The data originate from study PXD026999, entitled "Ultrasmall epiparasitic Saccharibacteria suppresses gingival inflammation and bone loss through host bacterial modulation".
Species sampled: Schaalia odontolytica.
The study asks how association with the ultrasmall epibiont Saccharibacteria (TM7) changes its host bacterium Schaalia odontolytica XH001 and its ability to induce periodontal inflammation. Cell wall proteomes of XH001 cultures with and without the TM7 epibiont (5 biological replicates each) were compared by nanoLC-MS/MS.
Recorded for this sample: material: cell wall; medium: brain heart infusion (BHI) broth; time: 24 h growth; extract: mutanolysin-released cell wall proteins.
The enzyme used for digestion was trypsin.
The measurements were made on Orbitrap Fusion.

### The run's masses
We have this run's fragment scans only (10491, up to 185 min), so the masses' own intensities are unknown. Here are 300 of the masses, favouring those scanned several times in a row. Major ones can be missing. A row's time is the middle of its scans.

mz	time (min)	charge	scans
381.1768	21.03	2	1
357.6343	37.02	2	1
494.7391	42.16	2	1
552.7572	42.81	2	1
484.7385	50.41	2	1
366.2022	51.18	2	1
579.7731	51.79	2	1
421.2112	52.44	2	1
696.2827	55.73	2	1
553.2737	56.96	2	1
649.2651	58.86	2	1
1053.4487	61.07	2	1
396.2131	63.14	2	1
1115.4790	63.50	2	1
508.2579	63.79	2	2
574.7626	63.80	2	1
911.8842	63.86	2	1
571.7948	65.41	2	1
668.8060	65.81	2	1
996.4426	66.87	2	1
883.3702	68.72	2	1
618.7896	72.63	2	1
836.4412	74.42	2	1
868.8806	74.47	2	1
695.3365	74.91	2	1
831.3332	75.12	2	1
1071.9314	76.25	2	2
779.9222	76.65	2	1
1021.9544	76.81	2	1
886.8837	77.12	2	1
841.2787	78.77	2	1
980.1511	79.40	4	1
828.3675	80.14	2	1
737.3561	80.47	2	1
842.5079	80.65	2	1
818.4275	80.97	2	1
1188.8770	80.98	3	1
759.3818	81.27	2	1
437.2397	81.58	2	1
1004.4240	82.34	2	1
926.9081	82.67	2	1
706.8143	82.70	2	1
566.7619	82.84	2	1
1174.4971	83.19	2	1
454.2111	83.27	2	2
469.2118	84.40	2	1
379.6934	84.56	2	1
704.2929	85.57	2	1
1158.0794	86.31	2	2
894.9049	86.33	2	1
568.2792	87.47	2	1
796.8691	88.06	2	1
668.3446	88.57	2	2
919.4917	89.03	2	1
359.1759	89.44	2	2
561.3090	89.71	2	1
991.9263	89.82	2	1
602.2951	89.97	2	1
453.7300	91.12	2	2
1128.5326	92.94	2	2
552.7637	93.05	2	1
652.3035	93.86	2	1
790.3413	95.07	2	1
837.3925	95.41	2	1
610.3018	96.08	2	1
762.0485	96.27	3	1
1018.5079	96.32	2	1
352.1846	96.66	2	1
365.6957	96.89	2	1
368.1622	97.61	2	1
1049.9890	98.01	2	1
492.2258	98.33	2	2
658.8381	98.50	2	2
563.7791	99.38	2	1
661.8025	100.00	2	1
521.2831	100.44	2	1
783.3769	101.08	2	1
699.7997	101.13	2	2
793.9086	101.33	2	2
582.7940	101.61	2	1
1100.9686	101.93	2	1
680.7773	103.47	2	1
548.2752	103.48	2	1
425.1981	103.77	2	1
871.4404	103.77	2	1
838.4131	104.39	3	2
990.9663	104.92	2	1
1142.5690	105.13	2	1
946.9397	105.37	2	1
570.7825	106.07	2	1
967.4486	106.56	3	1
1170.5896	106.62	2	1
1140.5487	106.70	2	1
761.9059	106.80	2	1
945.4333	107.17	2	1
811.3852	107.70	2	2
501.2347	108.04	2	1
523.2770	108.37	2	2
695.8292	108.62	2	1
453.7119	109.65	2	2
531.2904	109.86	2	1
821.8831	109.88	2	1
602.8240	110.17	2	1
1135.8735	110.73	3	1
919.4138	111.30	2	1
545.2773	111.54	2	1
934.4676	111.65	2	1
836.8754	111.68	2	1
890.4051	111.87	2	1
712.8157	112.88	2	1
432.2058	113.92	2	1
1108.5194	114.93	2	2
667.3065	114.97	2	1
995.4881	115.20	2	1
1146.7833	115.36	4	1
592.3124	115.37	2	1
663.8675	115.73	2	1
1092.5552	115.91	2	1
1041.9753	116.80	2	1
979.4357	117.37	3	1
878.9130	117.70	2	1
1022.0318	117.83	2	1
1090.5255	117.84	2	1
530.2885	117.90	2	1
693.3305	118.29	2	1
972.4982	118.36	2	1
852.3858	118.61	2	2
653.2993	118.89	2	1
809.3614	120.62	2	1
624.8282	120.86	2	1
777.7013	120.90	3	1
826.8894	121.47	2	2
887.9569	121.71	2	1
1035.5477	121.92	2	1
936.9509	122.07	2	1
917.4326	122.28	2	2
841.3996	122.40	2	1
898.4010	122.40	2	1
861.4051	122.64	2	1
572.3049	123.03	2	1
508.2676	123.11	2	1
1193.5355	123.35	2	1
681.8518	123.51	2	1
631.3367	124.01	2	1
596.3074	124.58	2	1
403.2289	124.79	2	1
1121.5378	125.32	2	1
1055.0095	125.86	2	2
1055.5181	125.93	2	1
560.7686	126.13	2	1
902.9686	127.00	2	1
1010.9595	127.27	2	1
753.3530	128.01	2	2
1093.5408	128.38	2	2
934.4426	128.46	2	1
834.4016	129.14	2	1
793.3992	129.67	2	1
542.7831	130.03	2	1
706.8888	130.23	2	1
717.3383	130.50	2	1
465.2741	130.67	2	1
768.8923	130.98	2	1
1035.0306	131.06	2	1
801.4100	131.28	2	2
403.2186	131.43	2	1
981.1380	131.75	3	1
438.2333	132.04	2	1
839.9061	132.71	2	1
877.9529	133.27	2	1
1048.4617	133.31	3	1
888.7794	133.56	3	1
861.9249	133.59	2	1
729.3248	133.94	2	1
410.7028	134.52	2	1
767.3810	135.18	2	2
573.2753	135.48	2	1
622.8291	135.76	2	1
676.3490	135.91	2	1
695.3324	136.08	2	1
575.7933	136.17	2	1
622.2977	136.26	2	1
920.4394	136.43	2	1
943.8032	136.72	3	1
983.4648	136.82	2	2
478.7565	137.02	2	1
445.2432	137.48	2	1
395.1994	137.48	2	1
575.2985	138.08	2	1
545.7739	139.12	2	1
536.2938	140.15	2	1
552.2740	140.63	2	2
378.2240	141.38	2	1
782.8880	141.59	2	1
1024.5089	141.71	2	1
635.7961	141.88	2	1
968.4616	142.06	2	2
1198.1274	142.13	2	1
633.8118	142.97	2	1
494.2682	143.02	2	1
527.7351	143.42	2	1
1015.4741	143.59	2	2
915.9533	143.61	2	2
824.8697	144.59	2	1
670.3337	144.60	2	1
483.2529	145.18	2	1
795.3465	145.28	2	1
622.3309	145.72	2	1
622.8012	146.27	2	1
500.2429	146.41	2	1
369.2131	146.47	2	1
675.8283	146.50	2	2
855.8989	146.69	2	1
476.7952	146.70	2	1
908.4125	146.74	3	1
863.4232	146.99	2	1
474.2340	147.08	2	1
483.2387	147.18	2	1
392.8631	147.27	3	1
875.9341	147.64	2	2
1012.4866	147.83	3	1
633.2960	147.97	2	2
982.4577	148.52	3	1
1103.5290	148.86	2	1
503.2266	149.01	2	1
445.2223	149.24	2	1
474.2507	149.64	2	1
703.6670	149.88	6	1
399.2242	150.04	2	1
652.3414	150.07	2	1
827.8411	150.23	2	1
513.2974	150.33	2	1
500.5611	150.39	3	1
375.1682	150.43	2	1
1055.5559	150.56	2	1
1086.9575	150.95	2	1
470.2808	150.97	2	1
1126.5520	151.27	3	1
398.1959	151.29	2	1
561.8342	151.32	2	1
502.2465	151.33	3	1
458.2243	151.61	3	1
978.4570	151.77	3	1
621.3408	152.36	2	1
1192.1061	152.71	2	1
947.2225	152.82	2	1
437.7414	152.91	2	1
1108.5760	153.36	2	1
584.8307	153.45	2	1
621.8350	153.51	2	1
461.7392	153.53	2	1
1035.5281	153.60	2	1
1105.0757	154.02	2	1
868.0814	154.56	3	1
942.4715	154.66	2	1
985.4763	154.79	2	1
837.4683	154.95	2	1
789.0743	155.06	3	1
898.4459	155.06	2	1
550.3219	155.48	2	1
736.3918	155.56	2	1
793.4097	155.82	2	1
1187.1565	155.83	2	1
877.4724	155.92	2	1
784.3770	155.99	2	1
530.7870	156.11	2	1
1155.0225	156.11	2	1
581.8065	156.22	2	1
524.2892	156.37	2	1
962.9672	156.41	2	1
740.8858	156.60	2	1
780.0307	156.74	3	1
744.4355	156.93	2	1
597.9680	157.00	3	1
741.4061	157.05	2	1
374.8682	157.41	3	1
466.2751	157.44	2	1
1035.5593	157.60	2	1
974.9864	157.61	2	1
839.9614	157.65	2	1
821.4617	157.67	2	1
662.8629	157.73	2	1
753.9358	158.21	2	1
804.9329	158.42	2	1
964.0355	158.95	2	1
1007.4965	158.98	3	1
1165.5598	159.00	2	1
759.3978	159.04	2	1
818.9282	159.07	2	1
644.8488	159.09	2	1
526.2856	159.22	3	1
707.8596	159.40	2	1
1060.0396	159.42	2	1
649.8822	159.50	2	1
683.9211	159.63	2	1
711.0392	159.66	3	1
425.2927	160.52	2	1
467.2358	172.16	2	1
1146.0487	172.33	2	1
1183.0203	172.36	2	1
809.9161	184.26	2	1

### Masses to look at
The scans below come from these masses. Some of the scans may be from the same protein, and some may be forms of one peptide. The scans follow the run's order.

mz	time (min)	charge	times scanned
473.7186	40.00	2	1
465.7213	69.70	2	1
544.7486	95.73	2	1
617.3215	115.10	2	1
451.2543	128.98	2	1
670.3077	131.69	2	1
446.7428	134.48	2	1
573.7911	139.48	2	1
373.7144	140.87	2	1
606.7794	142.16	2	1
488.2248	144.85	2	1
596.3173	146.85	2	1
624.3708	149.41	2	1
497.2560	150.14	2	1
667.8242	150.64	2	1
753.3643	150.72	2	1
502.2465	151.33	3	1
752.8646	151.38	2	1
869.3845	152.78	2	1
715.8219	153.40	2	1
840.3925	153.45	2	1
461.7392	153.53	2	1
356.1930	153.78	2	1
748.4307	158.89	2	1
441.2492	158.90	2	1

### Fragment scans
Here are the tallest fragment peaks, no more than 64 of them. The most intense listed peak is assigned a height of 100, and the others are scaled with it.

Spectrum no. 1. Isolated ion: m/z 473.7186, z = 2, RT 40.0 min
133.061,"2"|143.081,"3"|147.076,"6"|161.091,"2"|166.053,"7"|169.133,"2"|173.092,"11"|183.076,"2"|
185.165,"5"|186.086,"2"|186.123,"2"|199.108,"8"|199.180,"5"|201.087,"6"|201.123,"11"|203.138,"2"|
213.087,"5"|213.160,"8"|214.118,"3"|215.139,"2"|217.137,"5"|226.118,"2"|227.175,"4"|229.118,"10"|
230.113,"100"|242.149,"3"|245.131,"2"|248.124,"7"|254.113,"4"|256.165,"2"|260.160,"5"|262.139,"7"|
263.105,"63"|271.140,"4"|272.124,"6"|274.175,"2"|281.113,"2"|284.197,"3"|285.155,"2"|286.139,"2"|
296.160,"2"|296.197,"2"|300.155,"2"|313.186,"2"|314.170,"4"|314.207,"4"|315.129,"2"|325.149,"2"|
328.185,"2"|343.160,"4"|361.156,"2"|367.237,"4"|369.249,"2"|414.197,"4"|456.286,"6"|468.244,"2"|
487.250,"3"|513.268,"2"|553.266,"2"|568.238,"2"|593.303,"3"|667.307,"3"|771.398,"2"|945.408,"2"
Plausible peptides:
1. VEANVGNPM[Oxidation] | 0.99
From: Elongation factor G (fusA, A0A0V8RY34)
Fragment assignments: y1 (166.053), y2 (263.105), b2 (229.118), b3 (300.155), b4 (414.197), b5 (513.268), y2-64 (199.108), b6-17 (553.266), b7-17 (667.307), a2 (201.123), int. NVG (271.140), int. ANV (285.155), int. EAN (315.129)

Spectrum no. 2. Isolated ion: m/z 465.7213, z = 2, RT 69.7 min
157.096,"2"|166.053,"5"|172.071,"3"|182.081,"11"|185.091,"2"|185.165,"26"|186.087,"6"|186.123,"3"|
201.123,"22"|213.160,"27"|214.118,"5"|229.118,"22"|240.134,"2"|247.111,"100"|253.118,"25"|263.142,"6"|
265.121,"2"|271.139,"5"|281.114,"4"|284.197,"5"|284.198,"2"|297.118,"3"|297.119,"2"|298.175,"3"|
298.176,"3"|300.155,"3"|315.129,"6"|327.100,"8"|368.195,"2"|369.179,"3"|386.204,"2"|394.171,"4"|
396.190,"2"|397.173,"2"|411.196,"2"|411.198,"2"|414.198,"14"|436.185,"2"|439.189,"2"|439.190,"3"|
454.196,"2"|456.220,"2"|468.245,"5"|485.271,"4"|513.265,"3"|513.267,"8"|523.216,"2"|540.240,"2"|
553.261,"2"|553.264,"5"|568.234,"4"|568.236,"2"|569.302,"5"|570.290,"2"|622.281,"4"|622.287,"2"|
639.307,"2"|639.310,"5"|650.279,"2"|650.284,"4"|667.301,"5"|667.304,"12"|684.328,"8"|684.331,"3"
Relative to scan 1, the neutral mass is about 15.99 Da lighter. Recurring here: that scan's b2, b3, b4 and b5. Shifted by that mass: scan 1's y2 to 247.111.
Plausible peptides:
1. VEANVGNPM | 0.98
From: Elongation factor G (fusA, A0A0V8RY34)
Fragment assignments: y2 (247.111), b2 (229.118), b3 (300.155), b4 (414.198), b5 (513.267), b6 (570.290), b7 (684.331), b4-18 (396.190), b4-17 (397.173), b6-17 (553.261), b7-17 (667.304), a2 (201.123), a4 (386.204), a5 (485.271), int. VG (157.096), int. GN (172.071), int. AN (186.087), int. NV-28 (186.123), int. NV (214.118), int. NVG (271.139), int. EAN-18 (297.119), int. EAN (315.129), int. VGNP (368.195)

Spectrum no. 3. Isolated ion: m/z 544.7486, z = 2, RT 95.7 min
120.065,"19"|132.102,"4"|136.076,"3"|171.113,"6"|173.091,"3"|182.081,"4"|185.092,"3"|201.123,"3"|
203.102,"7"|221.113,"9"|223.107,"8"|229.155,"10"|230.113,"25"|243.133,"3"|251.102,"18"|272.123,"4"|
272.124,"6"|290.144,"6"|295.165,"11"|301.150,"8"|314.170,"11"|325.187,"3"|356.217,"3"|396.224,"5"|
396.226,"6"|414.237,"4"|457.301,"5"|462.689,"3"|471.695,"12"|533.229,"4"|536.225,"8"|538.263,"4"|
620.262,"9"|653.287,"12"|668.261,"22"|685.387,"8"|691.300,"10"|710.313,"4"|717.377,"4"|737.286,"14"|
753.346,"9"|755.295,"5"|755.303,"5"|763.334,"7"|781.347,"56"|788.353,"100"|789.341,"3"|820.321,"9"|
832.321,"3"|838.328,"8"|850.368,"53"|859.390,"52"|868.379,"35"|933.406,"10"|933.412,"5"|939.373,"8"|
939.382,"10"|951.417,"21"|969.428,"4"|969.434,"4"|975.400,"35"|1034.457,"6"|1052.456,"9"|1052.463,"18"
Plausible peptides:
1. IGETHDGASTT | 0.50
2. LGETHDGASTT | 0.50
The sequence fits with Ile and with Leu.
From: Elongation factor G (fusA, A0A0V8RY34)
Fragment assignments under the best match: y1 (120.065), y2 (221.113), y8 (789.341), y10 (975.400), b2 (171.113), b5 (538.263), b6 (653.287), b7 (710.313), b8 (781.347), b9 (868.379), b10 (969.428), y2-18 (203.102), b8-18 (763.334), b9-18 (850.368), b10-18 (951.417)

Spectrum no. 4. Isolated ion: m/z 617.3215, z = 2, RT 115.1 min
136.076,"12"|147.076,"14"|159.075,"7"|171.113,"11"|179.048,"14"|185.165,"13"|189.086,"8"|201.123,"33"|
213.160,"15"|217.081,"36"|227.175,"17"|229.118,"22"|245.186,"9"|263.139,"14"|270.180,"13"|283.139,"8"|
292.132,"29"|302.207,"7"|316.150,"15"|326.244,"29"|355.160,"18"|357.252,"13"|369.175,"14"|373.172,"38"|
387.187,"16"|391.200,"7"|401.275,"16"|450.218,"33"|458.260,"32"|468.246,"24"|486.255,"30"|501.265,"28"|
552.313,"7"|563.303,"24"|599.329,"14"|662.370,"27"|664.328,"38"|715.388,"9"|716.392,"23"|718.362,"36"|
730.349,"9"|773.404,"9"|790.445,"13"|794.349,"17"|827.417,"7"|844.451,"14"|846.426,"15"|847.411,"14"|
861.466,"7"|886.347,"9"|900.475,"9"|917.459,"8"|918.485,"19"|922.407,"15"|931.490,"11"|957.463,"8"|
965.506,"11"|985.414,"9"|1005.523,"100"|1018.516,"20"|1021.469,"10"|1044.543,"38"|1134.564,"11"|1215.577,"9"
Plausible peptides:
1. VESGAQVLN[Deamidated]STK | 0.95
From: Elongation factor G (fusA, A0A0V8RY34)
Fragment assignments: y4 (450.218), y5 (563.303), y6 (662.370), y8 (861.466), y9 (918.485), y10 (1005.523), y11 (1134.564), b2 (229.118), b3 (316.150), b4 (373.172), y7-17 (773.404), y9-18 (900.475), b4-18 (355.160), a2 (201.123)

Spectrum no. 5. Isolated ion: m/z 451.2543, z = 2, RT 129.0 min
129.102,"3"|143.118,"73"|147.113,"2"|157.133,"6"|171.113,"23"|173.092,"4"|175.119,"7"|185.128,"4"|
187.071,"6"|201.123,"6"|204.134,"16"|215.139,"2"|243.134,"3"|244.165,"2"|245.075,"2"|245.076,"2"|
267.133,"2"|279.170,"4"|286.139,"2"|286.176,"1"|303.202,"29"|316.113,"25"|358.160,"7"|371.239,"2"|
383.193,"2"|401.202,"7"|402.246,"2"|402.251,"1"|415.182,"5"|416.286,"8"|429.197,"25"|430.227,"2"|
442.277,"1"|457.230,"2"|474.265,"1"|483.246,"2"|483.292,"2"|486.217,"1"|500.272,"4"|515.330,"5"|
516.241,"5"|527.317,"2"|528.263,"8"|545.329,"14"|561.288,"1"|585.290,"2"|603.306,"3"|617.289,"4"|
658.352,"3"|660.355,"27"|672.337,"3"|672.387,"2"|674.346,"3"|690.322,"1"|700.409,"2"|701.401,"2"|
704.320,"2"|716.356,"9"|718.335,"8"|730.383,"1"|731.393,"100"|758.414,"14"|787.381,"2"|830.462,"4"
Plausible peptides:
1. AVADEIVGK | 0.99
From: Elongation factor G (fusA, A0A0V8RY34)
Fragment assignments: y1 (147.113), y2 (204.134), y3 (303.202), y4 (416.286), y5 (545.329), y6 (660.355), y7 (731.393), y8 (830.462), b2 (171.113), b5 (486.217), y1-18 (129.102), y3-17 (286.176), y5-18 (527.317), a2 (143.118), int. AD (187.071), int. EI-28 (215.139), int. EI (243.134), int. DE (245.076), int. VAD (286.139), int. ADE (316.113), int. DEI (358.160), int. VADE (415.182), int. ADEI (429.197), int. DEIV (457.230)

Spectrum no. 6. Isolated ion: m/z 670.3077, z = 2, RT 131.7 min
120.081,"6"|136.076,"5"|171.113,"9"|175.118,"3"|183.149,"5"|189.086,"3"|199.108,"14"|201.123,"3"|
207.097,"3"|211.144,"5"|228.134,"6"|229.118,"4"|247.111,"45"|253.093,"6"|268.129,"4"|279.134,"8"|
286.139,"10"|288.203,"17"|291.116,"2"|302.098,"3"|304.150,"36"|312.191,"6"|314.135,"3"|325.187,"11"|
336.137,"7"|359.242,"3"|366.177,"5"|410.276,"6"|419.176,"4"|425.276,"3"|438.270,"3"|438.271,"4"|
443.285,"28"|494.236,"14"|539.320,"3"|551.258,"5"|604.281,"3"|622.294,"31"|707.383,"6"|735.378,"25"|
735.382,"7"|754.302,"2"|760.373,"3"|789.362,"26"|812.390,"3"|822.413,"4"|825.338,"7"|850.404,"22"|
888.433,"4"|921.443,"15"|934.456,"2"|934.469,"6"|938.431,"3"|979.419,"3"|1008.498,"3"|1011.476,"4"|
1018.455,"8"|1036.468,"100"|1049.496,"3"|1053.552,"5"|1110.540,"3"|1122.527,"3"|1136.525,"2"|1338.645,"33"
Plausible peptides:
1. DAMQSGVLAGYPM | 0.40
From: Elongation factor G (fusA, A0A0V8RY34), if the peptide is right
Fragment assignments: y2 (247.111), y11-17 (1136.525), Imm-Y (136.076)

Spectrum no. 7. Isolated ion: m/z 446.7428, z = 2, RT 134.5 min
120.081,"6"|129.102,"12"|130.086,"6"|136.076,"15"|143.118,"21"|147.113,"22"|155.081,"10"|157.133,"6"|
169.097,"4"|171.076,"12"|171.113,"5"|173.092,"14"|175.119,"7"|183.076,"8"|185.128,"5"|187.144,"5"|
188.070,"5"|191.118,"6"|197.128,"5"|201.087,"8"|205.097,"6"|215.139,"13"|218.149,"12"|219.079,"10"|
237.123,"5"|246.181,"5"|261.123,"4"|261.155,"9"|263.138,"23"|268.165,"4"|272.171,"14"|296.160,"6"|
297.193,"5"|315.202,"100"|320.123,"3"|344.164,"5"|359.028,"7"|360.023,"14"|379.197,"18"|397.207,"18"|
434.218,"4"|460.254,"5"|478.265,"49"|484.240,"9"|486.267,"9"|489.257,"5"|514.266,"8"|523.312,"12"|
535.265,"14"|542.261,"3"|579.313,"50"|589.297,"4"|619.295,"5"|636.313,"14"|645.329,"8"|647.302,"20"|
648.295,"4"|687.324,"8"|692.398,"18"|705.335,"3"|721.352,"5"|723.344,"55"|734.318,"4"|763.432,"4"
Plausible peptides:
1. EALTYPAK | 0.99
From: Elongation factor G (fusA, A0A0V8RY34)
Fragment assignments: y1 (147.113), y2 (218.149), y3 (315.202), y4 (478.265), y5 (579.313), y6 (692.398), y7 (763.432), b2 (201.087), y1-18 (129.102), y1-17 (130.086), y3-18 (297.193), y4-18 (460.254), b2-18 (183.076), b3-18 (296.160), b4-18 (397.207), a2 (173.092), int. AL-28 (157.133), int. PA (169.097), int. AL (185.128), int. LT-28 (187.144), int. LT-18 (197.128), int. LT (215.139), int. YP (261.123), Imm-Y (136.076)

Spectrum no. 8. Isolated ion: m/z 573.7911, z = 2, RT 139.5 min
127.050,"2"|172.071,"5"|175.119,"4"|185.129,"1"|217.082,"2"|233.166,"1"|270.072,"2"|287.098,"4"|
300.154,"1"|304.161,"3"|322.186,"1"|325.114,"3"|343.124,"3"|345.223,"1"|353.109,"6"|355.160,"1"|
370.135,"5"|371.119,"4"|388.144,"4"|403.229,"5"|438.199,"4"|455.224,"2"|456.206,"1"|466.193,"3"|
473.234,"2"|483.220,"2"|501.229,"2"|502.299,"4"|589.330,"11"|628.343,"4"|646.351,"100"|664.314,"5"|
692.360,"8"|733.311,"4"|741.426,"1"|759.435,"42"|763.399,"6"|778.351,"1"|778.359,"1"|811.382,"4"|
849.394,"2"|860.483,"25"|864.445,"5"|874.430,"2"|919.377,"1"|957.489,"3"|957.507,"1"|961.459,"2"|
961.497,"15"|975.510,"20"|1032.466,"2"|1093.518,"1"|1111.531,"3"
Plausible peptides:
1. GNDTLGSVVER | 0.99
From: Elongation factor G (fusA, A0A0V8RY34)
Fragment assignments: y1 (175.119), y2 (304.161), y3 (403.229), y4 (502.299), y5 (589.330), y6 (646.351), y7 (759.435), y8 (860.483), y9 (975.510), b2 (172.071), b3 (287.098), b4 (388.144), b5 (501.229), y6-18 (628.343), y7-18 (741.426), y9-18 (957.507), b3-17 (270.072), b4-18 (370.135), b4-17 (371.119), b5-18 (483.220), a5 (473.234), int. DT (217.082)

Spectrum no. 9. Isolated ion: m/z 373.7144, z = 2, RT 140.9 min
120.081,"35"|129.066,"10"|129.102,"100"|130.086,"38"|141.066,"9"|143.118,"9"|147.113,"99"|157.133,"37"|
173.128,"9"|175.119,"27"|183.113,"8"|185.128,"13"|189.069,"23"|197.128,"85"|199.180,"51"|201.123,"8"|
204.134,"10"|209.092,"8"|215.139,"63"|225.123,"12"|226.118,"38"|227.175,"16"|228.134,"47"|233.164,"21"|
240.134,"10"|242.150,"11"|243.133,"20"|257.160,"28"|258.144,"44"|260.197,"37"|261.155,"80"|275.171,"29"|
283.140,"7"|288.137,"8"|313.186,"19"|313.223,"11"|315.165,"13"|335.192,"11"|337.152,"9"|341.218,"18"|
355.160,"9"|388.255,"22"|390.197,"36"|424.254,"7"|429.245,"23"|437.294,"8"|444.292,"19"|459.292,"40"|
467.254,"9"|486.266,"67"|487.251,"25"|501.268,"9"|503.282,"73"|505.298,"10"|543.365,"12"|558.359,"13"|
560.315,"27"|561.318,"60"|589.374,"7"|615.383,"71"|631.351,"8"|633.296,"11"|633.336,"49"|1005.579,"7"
Plausible peptides:
1. MGVAIQK | 0.99
From: Elongation factor G (fusA, A0A0V8RY34)
Fragment assignments: y1 (147.113), y2 (275.171), y3 (388.255), y4 (459.292), y5 (558.359), y6 (615.383), b2 (189.069), b3 (288.137), y1-18 (129.102), y1-17 (130.086), y2-18 (257.160), y2-17 (258.144), int. GVA (228.134), int. AIQ (313.186), int. GVAI (341.218)

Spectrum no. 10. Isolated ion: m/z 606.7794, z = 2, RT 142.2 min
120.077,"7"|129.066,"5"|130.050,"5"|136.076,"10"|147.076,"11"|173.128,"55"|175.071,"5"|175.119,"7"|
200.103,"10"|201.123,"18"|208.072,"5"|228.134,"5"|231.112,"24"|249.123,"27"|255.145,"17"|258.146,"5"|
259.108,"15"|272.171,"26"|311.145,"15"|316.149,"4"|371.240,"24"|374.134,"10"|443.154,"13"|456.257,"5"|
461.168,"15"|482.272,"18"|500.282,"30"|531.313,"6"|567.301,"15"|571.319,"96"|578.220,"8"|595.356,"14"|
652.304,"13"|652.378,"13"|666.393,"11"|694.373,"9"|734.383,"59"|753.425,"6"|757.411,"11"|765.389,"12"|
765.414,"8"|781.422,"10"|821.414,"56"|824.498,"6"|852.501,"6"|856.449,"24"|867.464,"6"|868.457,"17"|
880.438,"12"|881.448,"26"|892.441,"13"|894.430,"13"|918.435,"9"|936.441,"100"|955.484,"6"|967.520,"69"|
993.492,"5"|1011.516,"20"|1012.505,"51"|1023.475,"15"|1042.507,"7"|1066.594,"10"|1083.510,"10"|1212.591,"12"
Plausible peptides:
1. EFDSYAEVPR | 0.99
From: Elongation factor G (fusA, A0A0V8RY34)
Fragment assignments: y1 (175.119), y2 (272.171), y3 (371.240), y4 (500.282), y5 (571.319), y6 (734.383), y7 (821.414), y8 (936.441), y9 (1083.510), y2-17 (255.145), y4-18 (482.272), y8-18 (918.435), b2-18 (259.108), b3-18 (374.134), b4-18 (461.168), a2 (249.123), Imm-Y (136.076)

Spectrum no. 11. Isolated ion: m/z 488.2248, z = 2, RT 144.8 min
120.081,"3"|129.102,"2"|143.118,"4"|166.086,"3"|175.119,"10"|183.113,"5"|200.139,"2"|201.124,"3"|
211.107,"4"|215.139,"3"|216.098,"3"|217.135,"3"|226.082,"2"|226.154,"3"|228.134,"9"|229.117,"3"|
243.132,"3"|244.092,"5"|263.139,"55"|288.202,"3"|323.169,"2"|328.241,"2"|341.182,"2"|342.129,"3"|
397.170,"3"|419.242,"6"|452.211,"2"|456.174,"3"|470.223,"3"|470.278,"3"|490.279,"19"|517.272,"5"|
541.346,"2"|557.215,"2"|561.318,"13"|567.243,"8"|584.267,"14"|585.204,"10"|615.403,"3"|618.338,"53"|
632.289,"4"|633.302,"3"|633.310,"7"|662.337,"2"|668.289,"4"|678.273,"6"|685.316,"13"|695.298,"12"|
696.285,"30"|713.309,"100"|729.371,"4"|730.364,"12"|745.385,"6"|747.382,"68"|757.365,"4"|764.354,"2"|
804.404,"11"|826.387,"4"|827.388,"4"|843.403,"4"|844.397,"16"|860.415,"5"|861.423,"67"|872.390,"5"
Plausible peptides:
1. KPDENEPF | 0.99
From: Elongation factor G (fusA, A0A0V8RY34)
Fragment assignments: y1 (166.086), y2 (263.139), b2 (226.154), b3 (341.182), b4 (470.223), b5 (584.267), b6 (713.309), b3-18 (323.169), b4-18 (452.211), b5-17 (567.243), b6-18 (695.298), b6-17 (696.285), b7-17^2 (397.170), a6 (685.316), int. PDE (342.129), int. PDEN (456.174), Imm-F (120.081)

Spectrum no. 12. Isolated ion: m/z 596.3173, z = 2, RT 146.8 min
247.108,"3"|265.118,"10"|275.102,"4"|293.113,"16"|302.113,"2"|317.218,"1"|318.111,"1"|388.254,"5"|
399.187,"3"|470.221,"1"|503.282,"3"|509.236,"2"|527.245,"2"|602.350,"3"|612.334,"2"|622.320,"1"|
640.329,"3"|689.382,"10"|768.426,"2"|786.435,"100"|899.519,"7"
Plausible peptides:
1. EYIPSVDAGIK | 0.99
From: Elongation factor G (fusA, A0A0V8RY34)
Fragment assignments: y3 (317.218), y4 (388.254), y5 (503.282), y6 (602.350), y7 (689.382), y8 (786.435), y9 (899.519), b2 (293.113), y8-18 (768.426), b2-18 (275.102), a2 (265.118), int. PSVD (399.187), int. PSVDA (470.221), int. PSVDAG (527.245)

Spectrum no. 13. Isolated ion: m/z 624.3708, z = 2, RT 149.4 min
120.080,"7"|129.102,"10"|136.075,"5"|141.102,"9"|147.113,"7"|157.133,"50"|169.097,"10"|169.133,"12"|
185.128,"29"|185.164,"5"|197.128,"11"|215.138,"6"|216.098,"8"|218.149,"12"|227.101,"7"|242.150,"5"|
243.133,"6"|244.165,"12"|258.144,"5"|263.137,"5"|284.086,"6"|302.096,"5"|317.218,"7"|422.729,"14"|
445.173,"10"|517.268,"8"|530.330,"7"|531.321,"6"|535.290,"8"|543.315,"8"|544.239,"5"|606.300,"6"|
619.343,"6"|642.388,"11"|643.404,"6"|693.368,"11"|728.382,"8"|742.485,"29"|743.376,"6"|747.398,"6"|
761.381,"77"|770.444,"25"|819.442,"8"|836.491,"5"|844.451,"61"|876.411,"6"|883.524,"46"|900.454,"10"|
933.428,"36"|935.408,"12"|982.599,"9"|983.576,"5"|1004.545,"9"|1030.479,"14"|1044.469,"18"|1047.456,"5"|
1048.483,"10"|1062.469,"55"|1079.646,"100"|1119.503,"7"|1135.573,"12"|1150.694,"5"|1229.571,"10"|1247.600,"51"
Plausible peptides:
1. PAPVIQVAVEPK | 0.99
From: Elongation factor G (fusA, A0A0V8RY34)
Fragment assignments: y1 (147.113), y2 (244.165), y5 (543.315), y6 (642.388), y7 (770.444), y8 (883.524), y9 (982.599), y10 (1079.646), y11 (1150.694), b2 (169.097), y1-18 (129.102), y10-18^2 (531.321), a2 (141.102)

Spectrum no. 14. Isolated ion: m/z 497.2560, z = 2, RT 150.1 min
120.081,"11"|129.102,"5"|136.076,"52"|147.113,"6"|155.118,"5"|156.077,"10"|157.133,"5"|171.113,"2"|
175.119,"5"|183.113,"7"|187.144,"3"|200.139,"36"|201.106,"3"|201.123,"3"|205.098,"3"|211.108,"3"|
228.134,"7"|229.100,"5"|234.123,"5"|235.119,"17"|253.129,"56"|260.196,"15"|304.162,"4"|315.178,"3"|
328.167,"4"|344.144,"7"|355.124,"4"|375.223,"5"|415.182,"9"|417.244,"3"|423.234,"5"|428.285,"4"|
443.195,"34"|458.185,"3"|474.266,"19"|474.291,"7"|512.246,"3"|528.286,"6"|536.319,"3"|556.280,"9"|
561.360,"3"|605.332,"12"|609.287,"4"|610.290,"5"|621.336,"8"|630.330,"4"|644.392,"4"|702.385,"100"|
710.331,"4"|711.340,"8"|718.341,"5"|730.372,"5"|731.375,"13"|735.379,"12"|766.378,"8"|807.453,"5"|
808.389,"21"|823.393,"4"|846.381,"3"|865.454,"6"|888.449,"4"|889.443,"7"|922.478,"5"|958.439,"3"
Plausible peptides:
1. AGYPMVDIK | 0.99
From: Elongation factor G (fusA, A0A0V8RY34)
Fragment assignments: y1 (147.113), y2 (260.196), y3 (375.223), y4 (474.291), y5 (605.332), y6 (702.385), y7 (865.454), y8 (922.478), y1-18 (129.102), int. PMV (328.167), int. PMVD (443.195), int. PMVDI (556.280), Imm-Y (136.076)

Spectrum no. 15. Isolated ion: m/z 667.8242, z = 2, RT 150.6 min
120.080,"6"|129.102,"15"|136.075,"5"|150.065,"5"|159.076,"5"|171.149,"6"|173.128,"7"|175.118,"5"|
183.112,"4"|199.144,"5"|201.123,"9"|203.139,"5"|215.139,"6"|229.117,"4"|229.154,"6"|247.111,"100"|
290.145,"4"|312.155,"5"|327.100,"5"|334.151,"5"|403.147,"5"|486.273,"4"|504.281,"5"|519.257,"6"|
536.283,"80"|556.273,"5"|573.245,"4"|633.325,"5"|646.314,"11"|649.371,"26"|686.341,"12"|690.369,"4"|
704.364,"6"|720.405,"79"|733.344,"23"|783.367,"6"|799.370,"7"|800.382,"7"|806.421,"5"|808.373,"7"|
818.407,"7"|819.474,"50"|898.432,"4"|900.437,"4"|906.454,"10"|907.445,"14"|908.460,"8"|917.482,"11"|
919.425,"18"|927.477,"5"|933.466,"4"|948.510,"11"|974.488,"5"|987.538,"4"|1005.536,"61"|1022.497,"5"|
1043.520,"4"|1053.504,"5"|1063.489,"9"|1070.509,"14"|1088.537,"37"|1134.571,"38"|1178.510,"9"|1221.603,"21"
Relative to scan 2, the neutral mass is about 404.21 Da heavier. Shared peaks include that scan's y2. Shifted by that mass: that scan's b2 to 633.325 (b5 here), b3 to 704.364 (b6 here), b4 to 818.407 (b7 here), b5 to 917.482 (b8 here), b6 to 974.488 (b9 here).
Plausible peptides:
1. EFKVEANVGNPM | 0.99
From: Elongation factor G (fusA, A0A0V8RY34)
Fragment assignments: y2 (247.111), b4 (504.281), b5 (633.325), b6 (704.364), b7 (818.407), b8 (917.482), b9 (974.488), b10 (1088.537), b4-18 (486.273), b6-18 (686.341), b7-18 (800.382), b8-17 (900.437), b10-18 (1070.509), Imm-F (120.080)

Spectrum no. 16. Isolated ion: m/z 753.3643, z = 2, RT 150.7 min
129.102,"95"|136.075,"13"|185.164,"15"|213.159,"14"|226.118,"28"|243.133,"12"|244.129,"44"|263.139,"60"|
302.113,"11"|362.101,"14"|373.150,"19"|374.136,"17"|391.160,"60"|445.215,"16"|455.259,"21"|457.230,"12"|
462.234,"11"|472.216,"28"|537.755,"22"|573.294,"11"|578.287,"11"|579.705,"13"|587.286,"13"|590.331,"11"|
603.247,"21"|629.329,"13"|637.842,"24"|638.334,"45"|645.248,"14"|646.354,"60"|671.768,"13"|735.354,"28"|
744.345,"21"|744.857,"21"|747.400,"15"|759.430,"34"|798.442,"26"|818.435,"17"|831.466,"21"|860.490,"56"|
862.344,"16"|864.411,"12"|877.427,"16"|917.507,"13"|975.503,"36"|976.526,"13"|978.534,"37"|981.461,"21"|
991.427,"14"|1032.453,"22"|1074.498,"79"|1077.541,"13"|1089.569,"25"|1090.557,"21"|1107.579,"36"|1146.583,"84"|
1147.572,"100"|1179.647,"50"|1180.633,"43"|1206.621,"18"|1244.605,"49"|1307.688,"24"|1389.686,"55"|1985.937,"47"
Plausible peptides:
1. DDKGNDTLGSVVER as its M+1 isotope | 0.98
From: Elongation factor G (fusA, A0A0V8RY34)
Fragment assignments: y6 (646.354), y7 (759.430), y8 (860.490), y9 (975.503), y10 (1089.569), y11 (1146.583), y12^2 (637.842), y13 (1389.686), b6 (645.248), y6-17 (629.329), parent-17^2 (744.345), int. GSV-18 (226.118), int. GSV (244.129)

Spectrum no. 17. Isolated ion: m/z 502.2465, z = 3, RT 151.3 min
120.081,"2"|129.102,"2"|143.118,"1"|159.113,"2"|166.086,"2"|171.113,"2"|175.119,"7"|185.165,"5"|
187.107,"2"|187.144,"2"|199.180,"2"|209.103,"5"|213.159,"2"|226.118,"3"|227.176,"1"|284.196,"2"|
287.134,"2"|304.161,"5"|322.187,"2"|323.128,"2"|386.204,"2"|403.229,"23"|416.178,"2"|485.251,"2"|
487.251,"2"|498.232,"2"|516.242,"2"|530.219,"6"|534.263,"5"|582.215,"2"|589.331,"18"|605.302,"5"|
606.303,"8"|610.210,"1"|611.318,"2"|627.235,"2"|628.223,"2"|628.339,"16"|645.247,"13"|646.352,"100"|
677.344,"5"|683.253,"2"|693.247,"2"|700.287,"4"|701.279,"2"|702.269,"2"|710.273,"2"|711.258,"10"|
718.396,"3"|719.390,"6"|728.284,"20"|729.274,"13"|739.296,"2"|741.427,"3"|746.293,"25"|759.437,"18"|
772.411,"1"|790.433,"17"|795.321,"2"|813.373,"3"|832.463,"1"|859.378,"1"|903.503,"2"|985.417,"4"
Compared with scan 8, this peptide measures about 358.15 Da heavier. Shared peaks include scan 8's y1, y2, y3, y5, y6 and y7. Shifted by that mass: that scan's b2 to 530.219 (b5 here), b3 to 645.247 (b6 here), b4 to 746.293 (b7 here), b5 to 859.378 (b8 here).
Plausible peptides:
1. DDKGNDTLGSVVER | 0.99
From: Elongation factor G (fusA, A0A0V8RY34)
Fragment assignments: y1 (175.119), y2 (304.161), y3 (403.229), y5 (589.331), y6 (646.352), y7 (759.437), b4 (416.178), b5 (530.219), b6 (645.247), b6^2 (323.128), b7 (746.293), b8 (859.378), y2-17 (287.134), y3-17 (386.204), y6-18 (628.339), y7-18 (741.427), b6-18 (627.235), b6-17 (628.223), b7-18 (728.284), b7-17 (729.274), b10-18 (985.417), int. LG-28 (143.118), int. SV-28 (159.113), int. LG (171.113), int. SV (187.107)

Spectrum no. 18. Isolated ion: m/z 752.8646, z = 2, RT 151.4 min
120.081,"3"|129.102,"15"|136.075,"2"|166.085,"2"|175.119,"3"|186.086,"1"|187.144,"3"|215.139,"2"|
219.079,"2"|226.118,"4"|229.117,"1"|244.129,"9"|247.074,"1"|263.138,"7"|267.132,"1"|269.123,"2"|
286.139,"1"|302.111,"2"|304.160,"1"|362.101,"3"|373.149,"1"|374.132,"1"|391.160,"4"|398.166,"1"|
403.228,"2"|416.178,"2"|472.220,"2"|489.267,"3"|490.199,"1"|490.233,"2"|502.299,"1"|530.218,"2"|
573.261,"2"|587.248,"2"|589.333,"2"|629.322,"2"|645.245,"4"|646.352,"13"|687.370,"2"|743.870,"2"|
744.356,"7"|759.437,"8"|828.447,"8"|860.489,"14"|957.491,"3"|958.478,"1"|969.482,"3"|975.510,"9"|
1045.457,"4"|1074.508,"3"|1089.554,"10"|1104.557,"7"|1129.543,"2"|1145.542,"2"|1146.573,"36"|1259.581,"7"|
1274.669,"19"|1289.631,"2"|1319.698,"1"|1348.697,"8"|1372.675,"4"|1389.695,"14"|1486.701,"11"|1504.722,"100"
Same neutral mass as scan 17, in a different charge state and at about the same time. Shared peaks include scan 17's b5, b6, y1, y2, y3, y5, y6 and y7.
Plausible peptides:
1. DDKGNDTLGSVVER | 0.99
From: Elongation factor G (fusA, A0A0V8RY34)
Fragment assignments: y1 (175.119), y2 (304.160), y3 (403.228), y4 (502.299), y5 (589.333), y6 (646.352), y7 (759.437), y8 (860.489), y9 (975.510), y10 (1089.554), y11 (1146.573), y12 (1274.669), y13 (1389.695), b4 (416.178), b5 (530.218), b6 (645.245), y6-17 (629.322), y9-18 (957.491), y9-17 (958.478), y11-17 (1129.543), y13-17 (1372.675), b4-18 (398.166), parent-17^2 (744.356), parent (1504.722), int. TL-28 (187.144), int. TL (215.139), int. VE (229.117), int. DK (244.129)

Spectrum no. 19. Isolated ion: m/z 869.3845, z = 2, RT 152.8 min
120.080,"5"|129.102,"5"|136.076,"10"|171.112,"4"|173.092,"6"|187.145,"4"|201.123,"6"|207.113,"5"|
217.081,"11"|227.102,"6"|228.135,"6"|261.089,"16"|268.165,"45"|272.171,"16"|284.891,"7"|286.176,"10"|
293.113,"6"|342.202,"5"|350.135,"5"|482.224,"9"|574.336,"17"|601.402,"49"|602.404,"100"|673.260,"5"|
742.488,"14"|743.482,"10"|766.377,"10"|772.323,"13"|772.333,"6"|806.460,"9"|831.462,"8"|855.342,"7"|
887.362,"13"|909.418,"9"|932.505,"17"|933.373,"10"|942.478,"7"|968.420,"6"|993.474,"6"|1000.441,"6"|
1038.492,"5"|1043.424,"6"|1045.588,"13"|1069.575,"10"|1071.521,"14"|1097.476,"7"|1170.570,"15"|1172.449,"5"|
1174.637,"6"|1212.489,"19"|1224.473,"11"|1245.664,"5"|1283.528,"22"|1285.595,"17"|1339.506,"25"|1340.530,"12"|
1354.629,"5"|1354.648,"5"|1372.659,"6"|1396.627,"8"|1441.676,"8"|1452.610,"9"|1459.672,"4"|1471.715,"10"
Plausible peptides:
1. ATLLDGAYHEVDSSEM | 0.99
From: Elongation factor G (fusA, A0A0V8RY34)
Fragment assignments: y8 (933.373), y11 (1224.473), y12 (1339.506), y13 (1452.610), b2 (173.092), b3 (286.176), b9 (942.478), b10 (1071.521), b11 (1170.570), b12 (1285.595), b13 (1372.659), b14 (1459.672), y2-18 (261.089), b3-18 (268.165), b13-18 (1354.629), b14-18 (1441.676), int. LLD (342.202), Imm-Y (136.076)

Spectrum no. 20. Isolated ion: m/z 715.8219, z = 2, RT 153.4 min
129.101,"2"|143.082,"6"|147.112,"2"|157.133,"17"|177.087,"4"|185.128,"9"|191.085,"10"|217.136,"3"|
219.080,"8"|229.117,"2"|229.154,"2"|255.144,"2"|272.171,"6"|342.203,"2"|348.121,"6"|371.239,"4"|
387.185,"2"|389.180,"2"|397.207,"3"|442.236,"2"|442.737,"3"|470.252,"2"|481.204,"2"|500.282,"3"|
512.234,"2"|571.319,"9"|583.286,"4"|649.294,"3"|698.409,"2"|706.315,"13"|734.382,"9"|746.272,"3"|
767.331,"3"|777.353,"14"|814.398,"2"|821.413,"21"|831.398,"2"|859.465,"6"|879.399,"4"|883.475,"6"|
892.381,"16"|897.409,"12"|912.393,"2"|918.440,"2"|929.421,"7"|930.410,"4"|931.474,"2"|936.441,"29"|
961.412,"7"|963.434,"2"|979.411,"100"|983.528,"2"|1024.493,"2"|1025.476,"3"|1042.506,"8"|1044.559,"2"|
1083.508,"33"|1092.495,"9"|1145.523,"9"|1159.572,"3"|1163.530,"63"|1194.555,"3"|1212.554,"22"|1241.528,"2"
Compared with scan 10, the neutral mass is about 218.09 Da heavier. Shared peaks include that scan's y2, y3, y4, y5, y6, y7, y8 and y9.
Plausible peptides:
1. SMEFDSYAEVPR | 0.90
From: Elongation factor G (fusA, A0A0V8RY34)
Fragment assignments: y2 (272.171), y3 (371.239), y4 (500.282), y5 (571.319), y6 (734.382), y7 (821.413), y8 (936.441), y9 (1083.508), y10 (1212.554), b2 (219.080), b3 (348.121), y2-17 (255.144), a2 (191.085), int. AEVP (397.207)

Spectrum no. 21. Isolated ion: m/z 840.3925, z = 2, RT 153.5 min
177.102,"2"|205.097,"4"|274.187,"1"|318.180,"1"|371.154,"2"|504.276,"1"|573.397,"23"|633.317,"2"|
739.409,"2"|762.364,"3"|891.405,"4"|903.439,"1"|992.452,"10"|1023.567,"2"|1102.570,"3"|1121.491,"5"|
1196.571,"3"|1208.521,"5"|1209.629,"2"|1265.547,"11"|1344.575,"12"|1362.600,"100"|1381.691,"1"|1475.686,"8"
Plausible peptides:
1. GFLPGSETEEETEVR | 0.99
From: Elongation factor G (fusA, A0A0V8RY34)
Fragment assignments: y2 (274.187), y4 (504.276), y5 (633.317), y6 (762.364), y7 (891.405), y8 (992.452), y9 (1121.491), y10 (1208.521), y11 (1265.547), y12 (1362.600), y13 (1475.686), b2 (205.097), b3 (318.180), y12-18 (1344.575), a2 (177.102), int. PGSE (371.154)

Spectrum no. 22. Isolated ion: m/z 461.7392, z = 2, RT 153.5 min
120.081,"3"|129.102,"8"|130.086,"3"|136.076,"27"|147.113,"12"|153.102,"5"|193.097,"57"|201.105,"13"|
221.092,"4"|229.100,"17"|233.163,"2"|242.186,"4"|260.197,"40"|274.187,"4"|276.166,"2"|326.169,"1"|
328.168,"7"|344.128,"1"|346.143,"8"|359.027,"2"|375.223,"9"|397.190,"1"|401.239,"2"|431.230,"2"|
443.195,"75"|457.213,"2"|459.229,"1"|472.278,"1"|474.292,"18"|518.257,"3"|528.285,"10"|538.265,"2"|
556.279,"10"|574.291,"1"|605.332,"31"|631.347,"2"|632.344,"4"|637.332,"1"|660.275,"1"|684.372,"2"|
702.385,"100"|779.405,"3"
Against scan 14, this peptide measures about 71.03 Da lighter. Shared peaks include that scan's y1, y2, y3, y4, y5 and y6.
Plausible peptides:
1. GYPMVDIK | 0.99
From: Elongation factor G (fusA, A0A0V8RY34)
Fragment assignments: y1 (147.113), y2 (260.197), y3 (375.223), y4 (474.292), y5 (605.332), y6 (702.385), b2 (221.092), y1-18 (129.102), y1-17 (130.086), y2-18 (242.186), y6-18 (684.372), a2 (193.097), int. PM-28 (201.105), int. PM (229.100), int. PMV (328.168), int. MVD (346.143), int. PMVD (443.195), int. MVDI (459.229), int. PMVDI (556.279), Imm-Y (136.076)

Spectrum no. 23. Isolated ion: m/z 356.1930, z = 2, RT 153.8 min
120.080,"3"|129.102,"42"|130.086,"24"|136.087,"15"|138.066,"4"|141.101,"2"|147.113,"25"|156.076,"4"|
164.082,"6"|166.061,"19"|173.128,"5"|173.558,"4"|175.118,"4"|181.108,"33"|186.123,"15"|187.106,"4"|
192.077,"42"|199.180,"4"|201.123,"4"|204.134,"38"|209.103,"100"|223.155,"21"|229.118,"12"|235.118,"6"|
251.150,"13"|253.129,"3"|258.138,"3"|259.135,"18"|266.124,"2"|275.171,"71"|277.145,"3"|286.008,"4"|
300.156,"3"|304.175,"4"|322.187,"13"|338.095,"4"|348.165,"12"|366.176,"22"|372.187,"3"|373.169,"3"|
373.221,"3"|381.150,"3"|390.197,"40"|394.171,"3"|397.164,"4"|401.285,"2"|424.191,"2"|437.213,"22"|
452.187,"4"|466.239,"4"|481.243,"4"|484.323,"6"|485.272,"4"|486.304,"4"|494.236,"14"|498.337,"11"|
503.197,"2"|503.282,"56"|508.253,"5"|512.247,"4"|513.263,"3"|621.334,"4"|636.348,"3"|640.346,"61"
Plausible peptides:
1. AHIDAGK | 0.99
From: Elongation factor G (fusA, A0A0V8RY34)
Fragment assignments: y1 (147.113), y2 (204.134), y3 (275.171), y4 (390.197), y5 (503.282), y6 (640.346), b2 (209.103), b3 (322.187), b4 (437.213), b5 (508.253), y1-18 (129.102), y1-17 (130.086), y2-18 (186.123), y2-17 (187.106), y4-18 (372.187), y4-17 (373.169), y5-18 (485.272), b3-18 (304.175), a2 (181.108), int. ID-28 (201.123), int. HI-28 (223.155), int. ID (229.118), int. HI (251.150), int. IDA (300.156), int. HID (366.176)

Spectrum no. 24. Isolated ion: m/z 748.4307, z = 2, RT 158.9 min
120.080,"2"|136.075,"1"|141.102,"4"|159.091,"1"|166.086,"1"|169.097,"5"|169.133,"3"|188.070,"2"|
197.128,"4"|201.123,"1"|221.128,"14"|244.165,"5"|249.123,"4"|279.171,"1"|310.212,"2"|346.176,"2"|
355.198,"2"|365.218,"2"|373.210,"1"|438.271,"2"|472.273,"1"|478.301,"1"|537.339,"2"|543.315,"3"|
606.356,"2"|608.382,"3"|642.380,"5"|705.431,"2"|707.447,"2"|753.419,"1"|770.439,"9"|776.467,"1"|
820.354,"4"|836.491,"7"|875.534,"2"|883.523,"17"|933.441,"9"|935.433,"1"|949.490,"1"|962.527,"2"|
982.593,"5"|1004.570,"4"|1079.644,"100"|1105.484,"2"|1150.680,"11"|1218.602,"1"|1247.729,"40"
Compared with scan 13, the neutral mass is about 248.12 Da heavier. Recurring here: that scan's y2, y5, y6, y7, y8, y9, y10 and y11.
Plausible peptides:
1. TFPAPVIQVAVEPK | 0.99
From: Elongation factor G (fusA, A0A0V8RY34)
Fragment assignments: y2 (244.165), y3 (373.210), y4 (472.273), y5 (543.315), y6 (642.380), y7 (770.439), y8 (883.523), y9 (982.593), y10 (1079.644), y11 (1150.680), y12 (1247.729), b2 (249.123), b3 (346.176), y3-18 (355.198), y7-17 (753.419), a2 (221.128), int. PA-28 (141.102), int. PA (169.097), int. PV-28 (169.133), int. PV (197.128), int. PVI (310.212), int. PAPV (365.218), int. PVIQ (438.271), int. PAPVI (478.301), int. PVIQV (537.339), int. PAPVIQ (606.356), Imm-F (120.080)

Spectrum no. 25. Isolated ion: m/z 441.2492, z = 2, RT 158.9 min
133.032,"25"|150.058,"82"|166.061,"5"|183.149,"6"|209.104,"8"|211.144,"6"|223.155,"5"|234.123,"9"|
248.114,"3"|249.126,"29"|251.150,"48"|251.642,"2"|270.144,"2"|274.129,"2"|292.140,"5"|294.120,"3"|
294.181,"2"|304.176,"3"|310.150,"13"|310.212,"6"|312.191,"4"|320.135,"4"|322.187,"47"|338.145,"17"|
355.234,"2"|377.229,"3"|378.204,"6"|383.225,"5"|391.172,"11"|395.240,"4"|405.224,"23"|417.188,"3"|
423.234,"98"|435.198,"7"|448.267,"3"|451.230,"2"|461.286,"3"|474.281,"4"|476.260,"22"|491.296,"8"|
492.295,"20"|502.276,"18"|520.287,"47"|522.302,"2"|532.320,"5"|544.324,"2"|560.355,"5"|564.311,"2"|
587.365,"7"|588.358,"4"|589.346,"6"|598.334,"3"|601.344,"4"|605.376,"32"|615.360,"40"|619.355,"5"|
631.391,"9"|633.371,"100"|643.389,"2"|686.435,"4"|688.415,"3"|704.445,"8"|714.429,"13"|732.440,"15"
Plausible peptides:
1. LHATPIVM | 0.99
From: Elongation factor G (fusA, A0A0V8RY34)
Fragment assignments: y1 (150.058), y2 (249.126), b2 (251.150), b3 (322.187), b4 (423.234), b5 (520.287), b6 (633.371), b7 (732.440), b3-18 (304.176), b4-18 (405.224), b5-18 (502.276), b5-18^2 (251.642), b6-18 (615.360), b7-18 (714.429), a2 (223.155), a4 (395.240), a5 (492.295), a6 (605.376), a7 (704.445), int. PI-28 (183.149), int. HA (209.104), int. PI (211.144), int. ATP (270.144), int. HAT-18 (292.140), int. TPI-18 (294.181), int. HAT (310.150), int. PIV (310.212), int. TPI (312.191), int. ATPI (383.225)

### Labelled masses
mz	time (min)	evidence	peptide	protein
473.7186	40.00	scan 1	VEANVGNPM[Oxidation]	fusA
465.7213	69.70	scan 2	VEANVGNPM	fusA
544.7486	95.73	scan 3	IGETHDGASTT (I or L uncertain)	fusA
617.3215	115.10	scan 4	VESGAQVLN[Deamidated]STK	fusA
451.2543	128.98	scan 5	AVADEIVGK	fusA
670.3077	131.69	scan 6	DAMQSGVLAGYPM (only a guess)	fusA, if the peptide is right
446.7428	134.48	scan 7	EALTYPAK	fusA
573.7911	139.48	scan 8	GNDTLGSVVER	fusA
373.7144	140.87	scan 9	MGVAIQK	fusA
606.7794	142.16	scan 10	EFDSYAEVPR	fusA
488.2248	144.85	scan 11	KPDENEPF	fusA
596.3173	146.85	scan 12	EYIPSVDAGIK	fusA
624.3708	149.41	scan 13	PAPVIQVAVEPK	fusA
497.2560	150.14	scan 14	AGYPMVDIK	fusA
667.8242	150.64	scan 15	EFKVEANVGNPM	fusA
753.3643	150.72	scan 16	DDKGNDTLGSVVER as its M+1 isotope	fusA
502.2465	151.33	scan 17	DDKGNDTLGSVVER	fusA
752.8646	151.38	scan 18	DDKGNDTLGSVVER	fusA
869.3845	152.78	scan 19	ATLLDGAYHEVDSSEM	fusA
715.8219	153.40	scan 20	SMEFDSYAEVPR	fusA
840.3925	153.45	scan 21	GFLPGSETEEETEVR	fusA
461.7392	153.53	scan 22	GYPMVDIK	fusA
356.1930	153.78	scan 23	AHIDAGK	fusA
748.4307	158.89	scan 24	TFPAPVIQVAVEPK	fusA
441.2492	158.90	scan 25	LHATPIVM	fusA

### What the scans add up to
- Scans 1, 2, 3, 4, 5, 7, 8, 9, 10, 11, 12, 13, 14, 15, 16, 17, 18, 19, 20, 21, 22, 23, 24 and 25: 21 peptides of Elongation factor G (fusA, A0A0V8RY34). These scans cover residues 19-25, 42-52, 157-164, 184-205, 298-320, 346-357, 413-426, 434-440, 479-490, 550-560, 569-593 and 683-703 of its 707 residues. Scan 6 may belong here too.